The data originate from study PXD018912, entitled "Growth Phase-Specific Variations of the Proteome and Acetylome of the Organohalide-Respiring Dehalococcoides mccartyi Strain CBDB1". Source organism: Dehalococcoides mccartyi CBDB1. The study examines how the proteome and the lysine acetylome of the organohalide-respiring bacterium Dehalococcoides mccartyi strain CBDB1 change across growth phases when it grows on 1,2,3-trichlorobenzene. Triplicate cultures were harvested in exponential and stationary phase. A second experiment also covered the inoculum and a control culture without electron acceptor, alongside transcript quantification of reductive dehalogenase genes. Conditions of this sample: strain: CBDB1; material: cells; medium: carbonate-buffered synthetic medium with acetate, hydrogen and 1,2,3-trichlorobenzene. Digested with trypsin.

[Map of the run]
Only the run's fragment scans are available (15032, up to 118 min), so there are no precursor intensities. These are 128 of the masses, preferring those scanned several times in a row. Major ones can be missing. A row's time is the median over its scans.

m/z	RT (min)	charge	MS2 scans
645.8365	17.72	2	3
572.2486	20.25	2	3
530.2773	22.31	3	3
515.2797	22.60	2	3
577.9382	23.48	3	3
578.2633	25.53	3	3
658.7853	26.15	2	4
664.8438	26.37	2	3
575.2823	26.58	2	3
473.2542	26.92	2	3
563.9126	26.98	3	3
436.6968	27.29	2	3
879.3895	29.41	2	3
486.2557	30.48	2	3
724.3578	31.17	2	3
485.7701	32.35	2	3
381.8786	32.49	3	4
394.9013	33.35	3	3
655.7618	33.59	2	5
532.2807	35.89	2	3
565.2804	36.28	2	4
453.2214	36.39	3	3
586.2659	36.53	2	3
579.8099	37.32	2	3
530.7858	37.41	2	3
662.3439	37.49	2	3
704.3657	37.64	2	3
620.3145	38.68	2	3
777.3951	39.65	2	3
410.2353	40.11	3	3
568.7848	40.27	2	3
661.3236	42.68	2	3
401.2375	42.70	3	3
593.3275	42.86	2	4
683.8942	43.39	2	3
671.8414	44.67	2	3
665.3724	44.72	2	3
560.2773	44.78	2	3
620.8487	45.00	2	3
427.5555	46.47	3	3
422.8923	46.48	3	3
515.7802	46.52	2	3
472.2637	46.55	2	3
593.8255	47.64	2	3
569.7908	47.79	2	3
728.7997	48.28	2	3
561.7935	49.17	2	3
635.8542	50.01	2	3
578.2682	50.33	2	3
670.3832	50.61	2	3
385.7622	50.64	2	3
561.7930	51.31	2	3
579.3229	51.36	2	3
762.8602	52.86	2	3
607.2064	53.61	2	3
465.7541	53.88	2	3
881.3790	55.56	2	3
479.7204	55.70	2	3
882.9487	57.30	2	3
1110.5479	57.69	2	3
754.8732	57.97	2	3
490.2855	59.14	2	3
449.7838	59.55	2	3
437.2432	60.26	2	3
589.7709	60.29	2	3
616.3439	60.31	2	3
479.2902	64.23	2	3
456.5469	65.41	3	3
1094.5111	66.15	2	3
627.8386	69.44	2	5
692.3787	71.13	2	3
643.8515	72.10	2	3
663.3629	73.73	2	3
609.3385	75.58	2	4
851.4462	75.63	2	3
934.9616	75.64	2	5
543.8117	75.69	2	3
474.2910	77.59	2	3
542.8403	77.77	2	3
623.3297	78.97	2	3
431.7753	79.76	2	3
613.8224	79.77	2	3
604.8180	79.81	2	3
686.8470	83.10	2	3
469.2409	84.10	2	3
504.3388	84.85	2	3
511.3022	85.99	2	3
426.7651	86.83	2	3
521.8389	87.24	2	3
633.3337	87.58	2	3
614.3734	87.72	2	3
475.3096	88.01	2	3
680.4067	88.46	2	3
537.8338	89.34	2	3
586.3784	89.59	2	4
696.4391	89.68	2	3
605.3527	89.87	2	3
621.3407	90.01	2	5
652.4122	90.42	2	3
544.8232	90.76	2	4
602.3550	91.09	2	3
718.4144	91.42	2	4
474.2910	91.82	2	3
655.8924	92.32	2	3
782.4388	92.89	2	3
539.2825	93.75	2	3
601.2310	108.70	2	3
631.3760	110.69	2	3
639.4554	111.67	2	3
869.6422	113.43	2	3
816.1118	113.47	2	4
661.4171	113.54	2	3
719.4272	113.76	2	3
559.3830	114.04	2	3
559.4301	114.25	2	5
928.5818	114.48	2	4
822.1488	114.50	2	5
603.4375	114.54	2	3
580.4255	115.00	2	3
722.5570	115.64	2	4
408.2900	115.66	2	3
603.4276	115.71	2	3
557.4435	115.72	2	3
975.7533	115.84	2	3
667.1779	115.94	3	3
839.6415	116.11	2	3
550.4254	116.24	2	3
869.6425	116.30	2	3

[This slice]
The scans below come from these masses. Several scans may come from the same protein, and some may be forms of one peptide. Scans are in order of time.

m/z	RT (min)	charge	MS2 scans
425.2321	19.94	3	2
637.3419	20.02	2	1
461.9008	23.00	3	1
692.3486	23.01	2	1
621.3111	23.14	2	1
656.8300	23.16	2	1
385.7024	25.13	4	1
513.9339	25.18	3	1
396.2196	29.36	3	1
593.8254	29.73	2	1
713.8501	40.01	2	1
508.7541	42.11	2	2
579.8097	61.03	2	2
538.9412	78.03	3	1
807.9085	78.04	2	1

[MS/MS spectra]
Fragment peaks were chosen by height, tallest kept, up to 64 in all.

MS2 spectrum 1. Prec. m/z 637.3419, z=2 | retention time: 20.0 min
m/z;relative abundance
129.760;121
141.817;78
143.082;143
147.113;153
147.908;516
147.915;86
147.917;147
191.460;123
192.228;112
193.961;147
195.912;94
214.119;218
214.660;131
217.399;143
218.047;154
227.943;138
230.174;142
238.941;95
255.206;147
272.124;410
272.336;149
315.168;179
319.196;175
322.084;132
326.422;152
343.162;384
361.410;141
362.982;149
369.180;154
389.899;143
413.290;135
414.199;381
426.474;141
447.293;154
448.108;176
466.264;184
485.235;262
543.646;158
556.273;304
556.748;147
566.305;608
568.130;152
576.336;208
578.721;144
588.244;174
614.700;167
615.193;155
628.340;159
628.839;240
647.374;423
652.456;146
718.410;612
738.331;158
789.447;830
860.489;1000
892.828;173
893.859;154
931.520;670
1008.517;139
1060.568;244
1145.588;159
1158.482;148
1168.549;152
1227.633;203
Explained peaks: 147.11 -> y1 +K; 319.20 -> y3 +TA; 447.29 -> y4 +K; 576.34 -> y5 +E; 647.37 -> y6 +A; 718.41 -> y7 +A; 789.45 -> y8 +A; 860.49 -> y9 +A; 931.52 -> y10 +A; 466.26 -> y10++; 1060.57 -> y11 +E; 566.31 -> y12++ +A; 143.08 -> b2 +AA; 214.12 -> b3 +A; 343.16 -> b4 +E; 414.20 -> b5 +A; 485.24 -> b6 +A; 556.27 -> b7 +A; 315.17 -> a4; 628.34 -> prec-H2O++; 272.12 -> int(AAE); 628.84 -> prec-H2O++ M+1
Candidate peptides:
#1 AAAEAAAAAEKTAK (confidence 0.99)
Protein: Methyl-accepting transducer domain-containing protein (cbdbA727, A0A916NZ72)

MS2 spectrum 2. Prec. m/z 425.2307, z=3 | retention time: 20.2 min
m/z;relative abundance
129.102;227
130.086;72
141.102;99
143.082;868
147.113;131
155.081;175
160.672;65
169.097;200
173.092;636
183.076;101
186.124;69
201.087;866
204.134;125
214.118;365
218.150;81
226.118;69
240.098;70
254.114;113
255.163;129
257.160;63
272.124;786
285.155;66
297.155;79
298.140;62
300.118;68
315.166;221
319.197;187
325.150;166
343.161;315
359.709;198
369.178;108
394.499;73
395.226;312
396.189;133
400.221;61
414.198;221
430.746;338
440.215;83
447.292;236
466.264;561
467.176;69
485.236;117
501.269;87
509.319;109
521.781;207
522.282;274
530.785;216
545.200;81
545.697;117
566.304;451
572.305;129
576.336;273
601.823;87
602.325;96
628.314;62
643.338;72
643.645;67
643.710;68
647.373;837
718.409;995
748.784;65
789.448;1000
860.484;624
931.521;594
Same neutral mass as scan 1, in a different charge state and at about the same time. The peaks in common include scan 1's y5, y6, y7, y8, y9, y10, y10++ and y12++.
Explained peaks: 147.11 -> y1 +K; 218.15 -> y2 +A; 319.20 -> y3 +T; 447.29 -> y4 +K; 576.34 -> y5 +E; 647.37 -> y6 +A; 718.41 -> y7 +A; 359.71 -> y7++; 789.45 -> y8 +A; 395.23 -> y8++; 860.48 -> y9 +A; 430.75 -> y9++; 931.52 -> y10 +A; 466.26 -> y10++; 530.79 -> y11++ +E; 566.30 -> y12++ +A; 601.82 -> y13++ +A; 143.08 -> b2 +AA; 214.12 -> b3 +A; 343.16 -> b4 +E; 414.20 -> b5 +A; 485.24 -> b6 +A; 129.10 -> y1-H2O; 130.09 -> y1-NH3; 521.78 -> y11-H2O++; 325.15 -> b4-H2O; 396.19 -> b5-H2O; 186.12 -> a3; 315.17 -> a4; 155.08 -> int(TA-H2O); 173.09 -> int(TA); 183.08 -> int(AE-H2O); 201.09 -> int(AE); 254.11 -> int(AAE-H2O); 272.12 -> int(AAE); 285.16 -> int(AAAA); 400.22 -> int(AAEK); 602.33 -> y13++ M+1
Candidate peptides:
#1 AAAEAAAAAEKTAK (confidence 0.99)
Protein: Methyl-accepting transducer domain-containing protein (cbdbA727, A0A916NZ72)

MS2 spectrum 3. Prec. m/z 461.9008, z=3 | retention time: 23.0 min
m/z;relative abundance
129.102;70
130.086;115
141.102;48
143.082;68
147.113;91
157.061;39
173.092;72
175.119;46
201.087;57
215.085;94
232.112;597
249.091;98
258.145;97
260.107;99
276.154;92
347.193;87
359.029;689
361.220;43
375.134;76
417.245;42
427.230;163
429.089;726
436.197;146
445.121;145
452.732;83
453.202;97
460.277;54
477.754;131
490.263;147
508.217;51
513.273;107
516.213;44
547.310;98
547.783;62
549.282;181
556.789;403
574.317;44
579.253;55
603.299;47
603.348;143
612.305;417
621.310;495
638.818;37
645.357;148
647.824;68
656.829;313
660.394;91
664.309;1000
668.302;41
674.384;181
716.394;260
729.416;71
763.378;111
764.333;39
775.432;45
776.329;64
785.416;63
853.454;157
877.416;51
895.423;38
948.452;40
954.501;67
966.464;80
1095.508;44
Explained peaks: 147.11 -> y1 +K; 276.15 -> y2 +E; 347.19 -> y3 +A; 460.28 -> y4 +L; 574.32 -> y5 +N; 645.36 -> y6 +A; 716.39 -> y7 +A; 853.45 -> y8 +H; 427.23 -> y8++; 954.50 -> y9 +T; 477.75 -> y9++; 513.27 -> y10++ +A; 556.79 -> y11++ +S; 621.31 -> y12++ +E; 656.83 -> y13++ +A; 143.08 -> b2 +AA; 668.30 -> b7; 129.10 -> y1-H2O; 130.09 -> y1-NH3; 258.15 -> y2-H2O; 547.78 -> y11-H2O++; 612.31 -> y12-H2O++; 647.82 -> y13-H2O++
Candidate peptides:
#1 AAESATHAANLAEK (confidence 0.99)
Protein: Methyl-accepting transducer domain-containing protein (cbdbA727, A0A916NZ72)
Likely interfering peptide: M(ox)TAIEVSR, charge 2, m/z 461.74; its peaks: 175.12 -> y1; 249.09 -> b2; 361.22 -> y3; 490.26 -> y4; 603.35 -> y5; 674.38 -> y6; 775.43 -> y7

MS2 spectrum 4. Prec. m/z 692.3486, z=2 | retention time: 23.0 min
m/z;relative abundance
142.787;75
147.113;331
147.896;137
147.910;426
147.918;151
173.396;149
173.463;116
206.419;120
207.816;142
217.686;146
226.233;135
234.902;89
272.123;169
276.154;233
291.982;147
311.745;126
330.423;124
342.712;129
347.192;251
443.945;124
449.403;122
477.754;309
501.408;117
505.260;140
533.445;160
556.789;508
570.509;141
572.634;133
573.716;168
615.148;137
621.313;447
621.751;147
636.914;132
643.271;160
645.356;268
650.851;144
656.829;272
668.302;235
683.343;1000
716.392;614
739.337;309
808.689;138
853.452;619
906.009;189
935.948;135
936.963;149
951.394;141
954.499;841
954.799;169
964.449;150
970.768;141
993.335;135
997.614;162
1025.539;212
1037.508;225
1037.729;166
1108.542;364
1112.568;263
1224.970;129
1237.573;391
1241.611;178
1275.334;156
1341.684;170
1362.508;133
Same neutral mass as scan 3, in a different charge state and at about the same time. Recurring here: scan 3's y6, y7, y8, y9, y9++, y11++, y12++ and y13++.
Explained peaks: 147.11 -> y1 +K; 276.15 -> y2 +E; 347.19 -> y3 +A; 645.36 -> y6 +ANL; 716.39 -> y7 +A; 853.45 -> y8 +H; 954.50 -> y9 +T; 477.75 -> y9++; 1025.54 -> y10 +A; 1112.57 -> y11 +S; 556.79 -> y11++; 1241.61 -> y12 +E; 621.31 -> y12++; 656.83 -> y13++ +A; 272.12 -> b3 +AAE; 668.30 -> b7; 739.34 -> b8 +A; 1037.51 -> b11 +ANL; 1108.54 -> b12 +A; 1237.57 -> b13 +E; 683.34 -> prec-H2O++
Candidate peptides:
#1 AAESATHAANLAEK (confidence 0.99)
Protein: Methyl-accepting transducer domain-containing protein (cbdbA727, A0A916NZ72)

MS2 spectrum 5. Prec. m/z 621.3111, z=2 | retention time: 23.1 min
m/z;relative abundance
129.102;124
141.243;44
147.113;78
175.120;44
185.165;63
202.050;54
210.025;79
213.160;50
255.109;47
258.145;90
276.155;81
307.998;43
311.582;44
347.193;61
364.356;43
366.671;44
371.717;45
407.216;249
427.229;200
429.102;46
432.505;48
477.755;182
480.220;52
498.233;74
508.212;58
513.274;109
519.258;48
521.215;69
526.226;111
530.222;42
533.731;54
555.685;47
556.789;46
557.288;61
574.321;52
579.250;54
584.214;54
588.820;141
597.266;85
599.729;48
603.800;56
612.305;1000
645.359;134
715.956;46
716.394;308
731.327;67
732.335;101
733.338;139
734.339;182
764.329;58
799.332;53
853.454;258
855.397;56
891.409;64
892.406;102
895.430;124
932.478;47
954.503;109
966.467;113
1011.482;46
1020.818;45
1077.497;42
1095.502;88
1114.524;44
Relative to scan 3, the neutral mass is about 142.07 Da lighter. The peaks in common include that scan's y6, y7, y8, y8++, y9, y9++, y10++ and y11++. Moved by the same mass: scan 3's b7 to 526.23 (b5 here).
Explained peaks: 147.11 -> y1 +K; 276.16 -> y2 +E; 347.19 -> y3 +A; 574.32 -> y5 +NL; 645.36 -> y6 +A; 716.39 -> y7 +A; 853.45 -> y8 +H; 427.23 -> y8++; 954.50 -> y9 +T; 477.76 -> y9++; 513.27 -> y10++ +A; 556.79 -> y11++ +S; 526.23 -> b5; 597.27 -> b6 +A; 895.43 -> b9 +ANL; 966.47 -> b10 +A; 1095.50 -> b11 +E; 129.10 -> y1-H2O; 258.15 -> y2-H2O; 508.21 -> b5-H2O; 579.25 -> b6-H2O; 764.33 -> b8-H2O; 1077.50 -> b11-H2O; 498.23 -> a5; 612.31 -> prec-H2O++; 557.29 -> y11++ M+1
Candidate peptides:
#1 ESATHAANLAEK (confidence 0.99)
Protein: Methyl-accepting transducer domain-containing protein (cbdbA727, A0A916NZ72)

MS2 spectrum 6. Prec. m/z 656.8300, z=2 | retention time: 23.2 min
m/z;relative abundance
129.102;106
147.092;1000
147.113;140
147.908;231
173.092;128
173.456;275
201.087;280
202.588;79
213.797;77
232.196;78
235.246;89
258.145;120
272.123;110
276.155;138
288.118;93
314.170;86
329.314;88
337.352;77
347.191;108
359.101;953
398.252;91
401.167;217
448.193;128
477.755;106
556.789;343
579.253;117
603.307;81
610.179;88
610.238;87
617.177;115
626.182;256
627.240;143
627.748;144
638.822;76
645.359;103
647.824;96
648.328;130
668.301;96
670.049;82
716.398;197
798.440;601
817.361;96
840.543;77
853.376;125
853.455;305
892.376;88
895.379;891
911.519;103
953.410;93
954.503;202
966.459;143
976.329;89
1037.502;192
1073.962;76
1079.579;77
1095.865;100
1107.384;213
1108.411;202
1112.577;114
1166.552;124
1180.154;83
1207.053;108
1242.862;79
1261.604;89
Compared with scan 3, this peptide measures about 71.04 Da lighter. Recurring here: scan 3's y2, y3, y6, y7, y8, y9, y9++ and y11++.
Explained peaks: 147.11 -> y1 +K; 276.16 -> y2 +E; 347.19 -> y3 +A; 645.36 -> y6 +ANL; 716.40 -> y7 +A; 853.46 -> y8 +H; 954.50 -> y9 +T; 477.76 -> y9++; 1112.58 -> y11 +SA; 556.79 -> y11++; 201.09 -> b2 +AE; 288.12 -> b3 +S; 668.30 -> b7; 853.38 -> b9 +AN; 966.46 -> b10 +L; 1037.50 -> b11 +A; 1166.55 -> b12 +E; 129.10 -> y1-H2O; 258.15 -> y2-H2O; 579.25 -> b6-H2O; 173.09 -> a2; 647.82 -> prec-H2O++; 314.17 -> int(LAE); 648.33 -> prec-H2O++ M+1
Candidate peptides:
#1 AESATHAANLAEK (confidence 0.99)
Protein: Methyl-accepting transducer domain-containing protein (cbdbA727, A0A916NZ72)

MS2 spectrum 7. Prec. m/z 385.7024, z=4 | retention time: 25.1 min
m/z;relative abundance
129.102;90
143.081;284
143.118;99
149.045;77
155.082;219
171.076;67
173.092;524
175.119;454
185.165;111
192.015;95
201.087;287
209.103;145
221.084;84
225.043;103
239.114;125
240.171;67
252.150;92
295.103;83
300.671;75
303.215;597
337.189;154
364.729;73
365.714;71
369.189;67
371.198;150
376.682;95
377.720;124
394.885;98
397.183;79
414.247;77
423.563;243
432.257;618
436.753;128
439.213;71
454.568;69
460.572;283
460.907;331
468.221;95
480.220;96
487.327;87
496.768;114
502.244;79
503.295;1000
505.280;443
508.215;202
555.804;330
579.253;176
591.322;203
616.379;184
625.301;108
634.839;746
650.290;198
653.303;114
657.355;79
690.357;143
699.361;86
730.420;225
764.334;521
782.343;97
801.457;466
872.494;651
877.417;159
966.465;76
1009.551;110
Against scan 4, the neutral mass is about 156.10 Da heavier. Moved by the same mass: that scan's y1 to 303.22 (y2 here), y2 to 432.26 (y3 here), y3 to 503.30 (y4 here), y6 to 801.46 (y7 here), y7 to 872.49 (y8 here).
Explained peaks: 175.12 -> y1 +R; 303.22 -> y2 +K; 432.26 -> y3 +E; 503.30 -> y4 +A; 252.15 -> y4++; 616.38 -> y5 +L; 730.42 -> y6 +N; 365.71 -> y6++; 801.46 -> y7 +A; 872.49 -> y8 +A; 436.75 -> y8++; 1009.55 -> y9 +H; 505.28 -> y9++; 337.19 -> y9+++; 555.80 -> y10++ +T; 591.32 -> y11++ +A; 634.84 -> y12++ +S; 423.56 -> y12+++; 699.36 -> y13++ +E; 143.08 -> b2 +AA; 414.25 -> y3-H2O; 496.77 -> y9-NH3++; 690.36 -> y13-H2O++; 650.29 -> b7-H2O; 155.08 -> int(AT-H2O); 173.09 -> int(AT); 201.09 -> int(AE); 209.10 -> int(HA); 239.11 -> int(TH); 397.18 -> int(SATH)
Candidate peptides:
#1 AAESATHAANLAEKR (confidence 0.99)
Protein: Methyl-accepting transducer domain-containing protein (cbdbA727, A0A916NZ72)

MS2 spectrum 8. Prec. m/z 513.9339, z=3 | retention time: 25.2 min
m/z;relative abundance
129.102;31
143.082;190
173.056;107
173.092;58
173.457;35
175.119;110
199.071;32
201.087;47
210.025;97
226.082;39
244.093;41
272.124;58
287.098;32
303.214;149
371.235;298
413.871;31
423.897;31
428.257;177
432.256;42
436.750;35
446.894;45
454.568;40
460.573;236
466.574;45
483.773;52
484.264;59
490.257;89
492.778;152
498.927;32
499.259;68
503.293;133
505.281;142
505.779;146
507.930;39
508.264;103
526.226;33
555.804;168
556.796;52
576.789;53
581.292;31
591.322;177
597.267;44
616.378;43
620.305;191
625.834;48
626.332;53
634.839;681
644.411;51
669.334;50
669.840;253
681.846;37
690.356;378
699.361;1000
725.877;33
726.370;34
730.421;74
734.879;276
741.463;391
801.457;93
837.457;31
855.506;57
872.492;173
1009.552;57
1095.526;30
The same neutral mass as scan 7, at another charge and at about the same time. Recurring here: that scan's y8, y8++, y9, y9++, y10++, y11++, y12++ and y13++.
Explained peaks: 175.12 -> y1 +R; 303.21 -> y2 +K; 432.26 -> y3 +E; 503.29 -> y4 +A; 616.38 -> y5 +L; 730.42 -> y6 +N; 801.46 -> y7 +A; 872.49 -> y8 +A; 436.75 -> y8++; 1009.55 -> y9 +H; 505.28 -> y9++; 555.80 -> y10++ +T; 591.32 -> y11++ +A; 634.84 -> y12++ +S; 699.36 -> y13++ +E; 466.57 -> y13+++; 734.88 -> y14++ +A; 490.26 -> y14+++; 143.08 -> b2 +AA; 272.12 -> b3 +E; 625.83 -> y12-H2O++; 626.33 -> y12-NH3++; 690.36 -> y13-H2O++; 725.88 -> y14-H2O++; 726.37 -> y14-NH3++; 507.93 -> prec-H2O+++; 173.09 -> int(AT); 201.09 -> int(AE); 505.78 -> y9++ M+1
Candidate peptides:
#1 AAESATHAANLAEKR (confidence 0.99)
Protein: Methyl-accepting transducer domain-containing protein (cbdbA727, A0A916NZ72)

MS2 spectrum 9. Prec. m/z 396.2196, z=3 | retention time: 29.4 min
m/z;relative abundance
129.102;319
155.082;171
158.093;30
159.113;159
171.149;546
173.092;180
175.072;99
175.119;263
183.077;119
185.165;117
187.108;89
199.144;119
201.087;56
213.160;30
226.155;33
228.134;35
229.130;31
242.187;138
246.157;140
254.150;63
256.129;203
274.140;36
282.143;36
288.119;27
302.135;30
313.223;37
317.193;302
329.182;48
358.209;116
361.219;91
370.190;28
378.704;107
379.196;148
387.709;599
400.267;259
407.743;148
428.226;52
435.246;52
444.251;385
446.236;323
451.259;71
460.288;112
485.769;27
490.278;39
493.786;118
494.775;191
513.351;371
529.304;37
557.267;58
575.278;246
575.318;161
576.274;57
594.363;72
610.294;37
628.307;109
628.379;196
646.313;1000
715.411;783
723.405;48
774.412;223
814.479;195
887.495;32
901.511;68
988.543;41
Explained peaks: 175.12 -> y1 +R; 246.16 -> y2 +A; 317.19 -> y3 +A; 446.24 -> y4 +E; 575.28 -> y5 +E; 646.31 -> y6 +A; 774.41 -> y7 +K; 387.71 -> y7++; 887.50 -> y8 +L; 444.25 -> y8++; 493.79 -> y9++ +V; 529.30 -> y10++ +A; 201.09 -> b2 +EA; 158.09 -> y1-NH3; 229.13 -> y2-NH3; 428.23 -> y4-H2O; 557.27 -> y5-H2O; 628.31 -> y6-H2O; 378.70 -> y7-H2O++; 379.20 -> y7-NH3++; 435.25 -> y8-H2O++; 183.08 -> b2-H2O; 282.14 -> b3-H2O; 594.36 -> b6-H2O; 723.41 -> b7-H2O; 173.09 -> a2; 185.17 -> int(VL-CO); 213.16 -> int(VL); 242.19 -> int(LK); 313.22 -> int(LKA); 329.18 -> int(KAE)
Candidate peptides:
#1 EAVLKAEEAAR (confidence 0.99)
Protein: Methyl-accepting transducer domain-containing protein (cbdbA727, A0A916NZ72)

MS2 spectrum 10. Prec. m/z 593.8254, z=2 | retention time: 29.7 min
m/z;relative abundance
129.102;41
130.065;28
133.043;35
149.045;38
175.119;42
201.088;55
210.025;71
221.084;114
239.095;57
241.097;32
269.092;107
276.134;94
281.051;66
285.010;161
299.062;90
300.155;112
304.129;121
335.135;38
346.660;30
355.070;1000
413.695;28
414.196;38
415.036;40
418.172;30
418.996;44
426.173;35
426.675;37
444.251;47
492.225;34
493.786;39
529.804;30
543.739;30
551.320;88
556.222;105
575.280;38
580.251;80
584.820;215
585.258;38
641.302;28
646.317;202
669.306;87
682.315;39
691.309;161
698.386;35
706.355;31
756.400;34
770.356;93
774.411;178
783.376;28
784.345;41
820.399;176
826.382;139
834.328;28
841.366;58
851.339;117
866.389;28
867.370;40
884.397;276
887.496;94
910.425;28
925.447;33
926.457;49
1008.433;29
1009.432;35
Same neutral mass as scan 9, in a different charge state and at about the same time. The peaks in common include scan 9's b2, y1, y5, y6, y7, y8, y8++ and y9++.
Explained peaks: 175.12 -> y1 +R; 575.28 -> y5; 646.32 -> y6 +A; 774.41 -> y7 +K; 887.50 -> y8 +L; 444.25 -> y8++; 493.79 -> y9++ +V; 201.09 -> b2 +EA; 300.16 -> b3 +V; 756.40 -> y7-H2O; 584.82 -> prec-H2O++
Candidate peptides:
#1 EAVLKAEEAAR (confidence 0.99)
Protein: Methyl-accepting transducer domain-containing protein (cbdbA727, A0A916NZ72)

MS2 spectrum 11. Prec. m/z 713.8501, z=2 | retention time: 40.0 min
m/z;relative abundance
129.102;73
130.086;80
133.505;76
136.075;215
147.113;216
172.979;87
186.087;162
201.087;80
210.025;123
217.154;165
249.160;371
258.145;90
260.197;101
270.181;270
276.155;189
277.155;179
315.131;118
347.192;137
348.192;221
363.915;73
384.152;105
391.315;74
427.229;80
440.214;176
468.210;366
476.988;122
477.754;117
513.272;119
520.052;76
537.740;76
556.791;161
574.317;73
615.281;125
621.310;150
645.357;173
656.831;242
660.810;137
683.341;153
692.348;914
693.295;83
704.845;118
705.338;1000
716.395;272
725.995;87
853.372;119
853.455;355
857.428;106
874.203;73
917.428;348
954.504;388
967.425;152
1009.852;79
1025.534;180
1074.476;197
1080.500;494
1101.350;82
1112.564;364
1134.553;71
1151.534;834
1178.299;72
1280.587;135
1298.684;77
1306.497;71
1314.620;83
Compared with scan 4, the neutral mass is about 43.00 Da heavier. The peaks in common include scan 4's y8, y9, y9++, y10, y11, y11++, y12++ and y13++. Moved by the same mass: that scan's b3 to 315.13, b11 to 1080.50, b12 to 1151.53, b13 to 1280.59.
Explained peaks: 147.11 -> y1 +K; 276.16 -> y2 +E; 347.19 -> y3 +A; 574.32 -> y5 +NL; 645.36 -> y6 +A; 716.40 -> y7 +A; 853.46 -> y8 +H; 427.23 -> y8++; 954.50 -> y9 +T; 477.75 -> y9++; 1025.53 -> y10 +A; 513.27 -> y10++; 1112.56 -> y11 +S; 556.79 -> y11++; 621.31 -> y12++ +E; 656.83 -> y13++ +A; 186.09 -> b2 +(carb)-AA; 315.13 -> b3 +E; 853.37 -> b9; 967.43 -> b10 +N; 1080.50 -> b11 +L; 1151.53 -> b12 +A; 1280.59 -> b13 +E; 129.10 -> y1-H2O; 130.09 -> y1-NH3; 258.15 -> y2-H2O; 384.15 -> b4-H2O; 693.30 -> b7-H2O; 704.85 -> prec-H2O++; 705.34 -> prec-NH3++; 201.09 -> int(AE)
Candidate peptides:
#1 (carb)-AAESATHAANLAEK (confidence 0.70)
Protein: Methyl-accepting transducer domain-containing protein (cbdbA727, A0A916NZ72), if the peptide is right

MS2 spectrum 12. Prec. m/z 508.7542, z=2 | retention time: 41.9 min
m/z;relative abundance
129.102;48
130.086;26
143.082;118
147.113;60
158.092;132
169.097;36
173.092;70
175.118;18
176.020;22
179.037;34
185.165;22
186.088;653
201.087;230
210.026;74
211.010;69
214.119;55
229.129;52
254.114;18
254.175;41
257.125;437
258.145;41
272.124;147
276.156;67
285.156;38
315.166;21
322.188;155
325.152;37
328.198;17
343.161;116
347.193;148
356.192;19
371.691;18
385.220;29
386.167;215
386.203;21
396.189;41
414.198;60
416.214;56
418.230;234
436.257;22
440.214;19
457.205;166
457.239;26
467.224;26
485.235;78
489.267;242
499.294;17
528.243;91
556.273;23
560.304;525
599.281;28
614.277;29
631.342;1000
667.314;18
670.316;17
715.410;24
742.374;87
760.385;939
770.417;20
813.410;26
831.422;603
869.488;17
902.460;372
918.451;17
Explained peaks: 147.11 -> y1 +K; 276.16 -> y2 +E; 347.19 -> y3 +A; 418.23 -> y4 +A; 489.27 -> y5 +A; 560.30 -> y6 +A; 631.34 -> y7 +A; 760.39 -> y8 +E; 831.42 -> y9 +A; 416.21 -> y9++; 902.46 -> y10 +A; 186.09 -> b2 +(carb)-AA; 257.13 -> b3 +A; 386.17 -> b4 +E; 457.21 -> b5 +A; 528.24 -> b6 +A; 599.28 -> b7 +A; 670.32 -> b8 +A; 129.10 -> y1-H2O; 130.09 -> y1-NH3; 258.15 -> y2-H2O; 742.37 -> y8-H2O; 371.69 -> y8-H2O++; 813.41 -> y9-H2O; 158.09 -> a2; 229.13 -> a3; 143.08 -> int(AA); 173.09 -> int(AE-CO); 201.09 -> int(AE); 214.12 -> int(AAA); 254.11 -> int(AAE-H2O); 272.12 -> int(AAE); 285.16 -> int(AAAA); 343.16 -> int(AAEA)
Candidate peptides:
#1 (carb)-AAAEAAAAAEK (confidence 0.90)
Protein: Methyl-accepting transducer domain-containing protein (cbdbA727, A0A916NZ72)

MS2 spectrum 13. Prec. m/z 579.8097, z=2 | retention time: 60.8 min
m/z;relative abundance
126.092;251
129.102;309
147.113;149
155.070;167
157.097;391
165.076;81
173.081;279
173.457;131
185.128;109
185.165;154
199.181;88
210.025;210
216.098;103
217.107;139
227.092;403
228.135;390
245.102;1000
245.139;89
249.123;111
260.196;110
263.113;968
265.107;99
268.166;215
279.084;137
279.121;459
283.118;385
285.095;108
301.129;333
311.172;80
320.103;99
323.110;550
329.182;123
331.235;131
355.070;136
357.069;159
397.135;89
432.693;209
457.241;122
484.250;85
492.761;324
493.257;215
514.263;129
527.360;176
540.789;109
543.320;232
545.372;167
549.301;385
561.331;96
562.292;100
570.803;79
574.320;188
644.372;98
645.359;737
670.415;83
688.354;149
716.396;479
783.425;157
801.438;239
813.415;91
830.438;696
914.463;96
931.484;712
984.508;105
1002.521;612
Explained peaks: 147.11 -> y1 +K; 260.20 -> y2 +L; 331.24 -> y3 +A; 574.32 -> y5 +NE; 645.36 -> y6 +A; 716.40 -> y7 +A; 830.44 -> y8 +N; 931.48 -> y9 +T; 1002.52 -> y10 +A; 157.10 -> b1 +(carb)-L; 228.14 -> b2 +A; 329.18 -> b3 +T; 514.26 -> b5 +NA; 813.42 -> y8-NH3; 914.46 -> y9-NH3; 457.24 -> y9-H2O++; 984.51 -> y10-H2O; 492.76 -> y10-H2O++; 493.26 -> y10-NH3++; 311.17 -> b3-H2O; 129.10 -> a1; 570.80 -> prec-H2O++; 185.13 -> int(AL); 216.10 -> int(TN)
Candidate peptides:
#1 (carb)-LATNAANEALK (confidence 0.90)
Protein: Methyl-accepting transducer domain-containing protein (cbdbA727, A0A916NZ72)

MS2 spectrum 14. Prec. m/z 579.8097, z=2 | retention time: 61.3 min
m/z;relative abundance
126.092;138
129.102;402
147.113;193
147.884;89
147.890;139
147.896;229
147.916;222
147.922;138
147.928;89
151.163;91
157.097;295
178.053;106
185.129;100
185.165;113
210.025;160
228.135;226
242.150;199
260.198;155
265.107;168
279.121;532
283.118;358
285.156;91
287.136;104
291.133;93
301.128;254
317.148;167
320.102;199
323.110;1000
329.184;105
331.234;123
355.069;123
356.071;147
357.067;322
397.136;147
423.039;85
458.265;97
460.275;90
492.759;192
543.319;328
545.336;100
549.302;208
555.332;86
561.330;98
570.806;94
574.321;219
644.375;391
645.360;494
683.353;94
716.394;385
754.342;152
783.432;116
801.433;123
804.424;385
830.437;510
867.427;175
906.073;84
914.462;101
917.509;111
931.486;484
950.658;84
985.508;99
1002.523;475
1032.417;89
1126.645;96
Same precursor as scan 13. Shared peaks include that scan's y2, y3, y5, y6, y7, y8, y9 and y10.
Explained peaks: 147.11 -> y1 +K; 260.20 -> y2 +L; 331.23 -> y3 +A; 460.28 -> y4 +E; 574.32 -> y5 +N; 645.36 -> y6 +A; 716.39 -> y7 +A; 830.44 -> y8 +N; 931.49 -> y9 +T; 1002.52 -> y10 +A; 157.10 -> b1 +(carb)-L; 228.14 -> b2 +A; 329.18 -> b3 +T; 914.46 -> y9-NH3; 492.76 -> y10-H2O++; 129.10 -> a1; 570.81 -> prec-H2O++; 287.14 -> int(ATN)
Candidate peptides:
#1 (carb)-LATNAANEALK (confidence 0.85)
Protein: Methyl-accepting transducer domain-containing protein (cbdbA727, A0A916NZ72)

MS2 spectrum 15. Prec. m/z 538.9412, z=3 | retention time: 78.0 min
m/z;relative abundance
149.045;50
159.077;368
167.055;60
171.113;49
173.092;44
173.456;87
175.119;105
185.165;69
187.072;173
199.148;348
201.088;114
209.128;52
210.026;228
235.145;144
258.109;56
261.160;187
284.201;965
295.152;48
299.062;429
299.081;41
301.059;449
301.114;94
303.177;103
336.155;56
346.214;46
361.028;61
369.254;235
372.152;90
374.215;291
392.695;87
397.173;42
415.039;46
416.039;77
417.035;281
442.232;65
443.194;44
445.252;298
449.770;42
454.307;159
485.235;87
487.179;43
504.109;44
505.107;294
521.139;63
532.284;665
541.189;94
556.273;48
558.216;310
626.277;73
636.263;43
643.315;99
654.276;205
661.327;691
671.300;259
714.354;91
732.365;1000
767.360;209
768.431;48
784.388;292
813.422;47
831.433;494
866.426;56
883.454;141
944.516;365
Explained peaks: 175.12 -> y1 +R; 303.18 -> y2 +Q; 374.22 -> y3 +A; 445.25 -> y4 +A; 532.28 -> y5 +S; 661.33 -> y6 +E; 732.37 -> y7 +A; 831.43 -> y8 +V; 944.52 -> y9 +L; 187.07 -> b2 +DA; 258.11 -> b3 +A; 487.18 -> b5 +DN; 558.22 -> b6 +A; 671.30 -> b7 +I; 784.39 -> b8 +L; 883.45 -> b9 +V; 643.32 -> y6-H2O; 714.35 -> y7-H2O; 813.42 -> y8-H2O; 541.19 -> b6-NH3; 654.28 -> b7-NH3; 767.36 -> b8-NH3; 866.43 -> b9-NH3; 159.08 -> a2; 171.11 -> int(VA); 173.09 -> int(AE-CO); 201.09 -> int(AE); 301.11 -> int(ADN); 372.15 -> int(AADN)
Candidate peptides:
#1 DAADNAILVAESAAQR (confidence 0.99)
Protein: Methyl-accepting transducer domain-containing protein (cbdbA727, A0A916NZ72)

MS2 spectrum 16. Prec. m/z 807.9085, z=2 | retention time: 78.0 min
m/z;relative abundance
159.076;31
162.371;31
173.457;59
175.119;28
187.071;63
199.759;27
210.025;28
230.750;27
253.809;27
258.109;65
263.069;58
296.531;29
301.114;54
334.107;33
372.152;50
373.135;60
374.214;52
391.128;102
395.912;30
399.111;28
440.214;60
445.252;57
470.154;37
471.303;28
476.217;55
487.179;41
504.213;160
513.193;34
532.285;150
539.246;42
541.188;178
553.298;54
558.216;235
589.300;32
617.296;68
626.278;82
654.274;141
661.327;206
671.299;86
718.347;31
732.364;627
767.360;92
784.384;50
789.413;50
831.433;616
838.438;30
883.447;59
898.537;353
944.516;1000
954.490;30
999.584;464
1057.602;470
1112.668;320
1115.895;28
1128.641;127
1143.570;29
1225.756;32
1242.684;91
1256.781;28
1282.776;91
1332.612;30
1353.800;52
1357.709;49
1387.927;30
The same neutral mass as scan 15, in a different charge state and at about the same time. Recurring here: that scan's y1, y3, y4, y5, y6, y7, y8 and y9.
Explained peaks: 175.12 -> y1 +R; 374.21 -> y3 +AQ; 445.25 -> y4 +A; 532.29 -> y5 +S; 661.33 -> y6 +E; 732.36 -> y7 +A; 831.43 -> y8 +V; 944.52 -> y9 +L; 1057.60 -> y10 +I; 1128.64 -> y11 +A; 1242.68 -> y12 +N; 1357.71 -> y13 +D; 187.07 -> b2 +DA; 258.11 -> b3 +A; 373.14 -> b4 +D; 487.18 -> b5 +N; 558.22 -> b6 +A; 671.30 -> b7 +I; 784.38 -> b8 +L; 883.45 -> b9 +V; 954.49 -> b10 +A; 470.15 -> b5-NH3; 541.19 -> b6-NH3; 654.27 -> b7-NH3; 767.36 -> b8-NH3; 159.08 -> a2; 301.11 -> int(ADN); 372.15 -> int(AADN)
Candidate peptides:
#1 DAADNAILVAESAAQR (confidence 0.99)
Protein: Methyl-accepting transducer domain-containing protein (cbdbA727, A0A916NZ72)
Likely interfering peptide: DM(ox)AGLITPTAAAQLVK, charge 2, m/z 808.44; its peaks: 263.07 -> b2; 334.11 -> b3; 391.13 -> b4; 504.21 -> b5; 617.30 -> b6; 718.35 -> b7; 898.54 -> y9; 999.58 -> y10; 1112.67 -> y11; 1225.76 -> y12; 1282.78 -> y13

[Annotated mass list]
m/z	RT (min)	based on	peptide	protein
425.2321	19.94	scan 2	AAAEAAAAAEKTAK	cbdbA727
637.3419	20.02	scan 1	AAAEAAAAAEKTAK	cbdbA727
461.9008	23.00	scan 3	AAESATHAANLAEK	cbdbA727
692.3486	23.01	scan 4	AAESATHAANLAEK	cbdbA727
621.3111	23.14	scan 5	ESATHAANLAEK	cbdbA727
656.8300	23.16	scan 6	AESATHAANLAEK	cbdbA727
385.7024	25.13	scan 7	AAESATHAANLAEKR	cbdbA727
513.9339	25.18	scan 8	AAESATHAANLAEKR	cbdbA727
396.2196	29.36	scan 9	EAVLKAEEAAR	cbdbA727
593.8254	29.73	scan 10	EAVLKAEEAAR	cbdbA727
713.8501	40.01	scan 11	(carb)-AAESATHAANLAEK (uncertain)	cbdbA727, if the peptide is right
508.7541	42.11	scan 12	(carb)-AAAEAAAAAEK	cbdbA727
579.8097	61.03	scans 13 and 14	(carb)-LATNAANEALK	cbdbA727
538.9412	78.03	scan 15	DAADNAILVAESAAQR	cbdbA727
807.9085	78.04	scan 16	DAADNAILVAESAAQR	cbdbA727

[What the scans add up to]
- Scans 1, 2, 3, 4, 5, 6, 7, 8, 9, 10, 12, 13, 14, 15 and 16: 9 peptides of Methyl-accepting transducer domain-containing protein (cbdbA727, A0A916NZ72). These scans cover residues 55-69, 87-111, 154-169 and 233-243 of its 843 residues. Scan 11 may belong here too.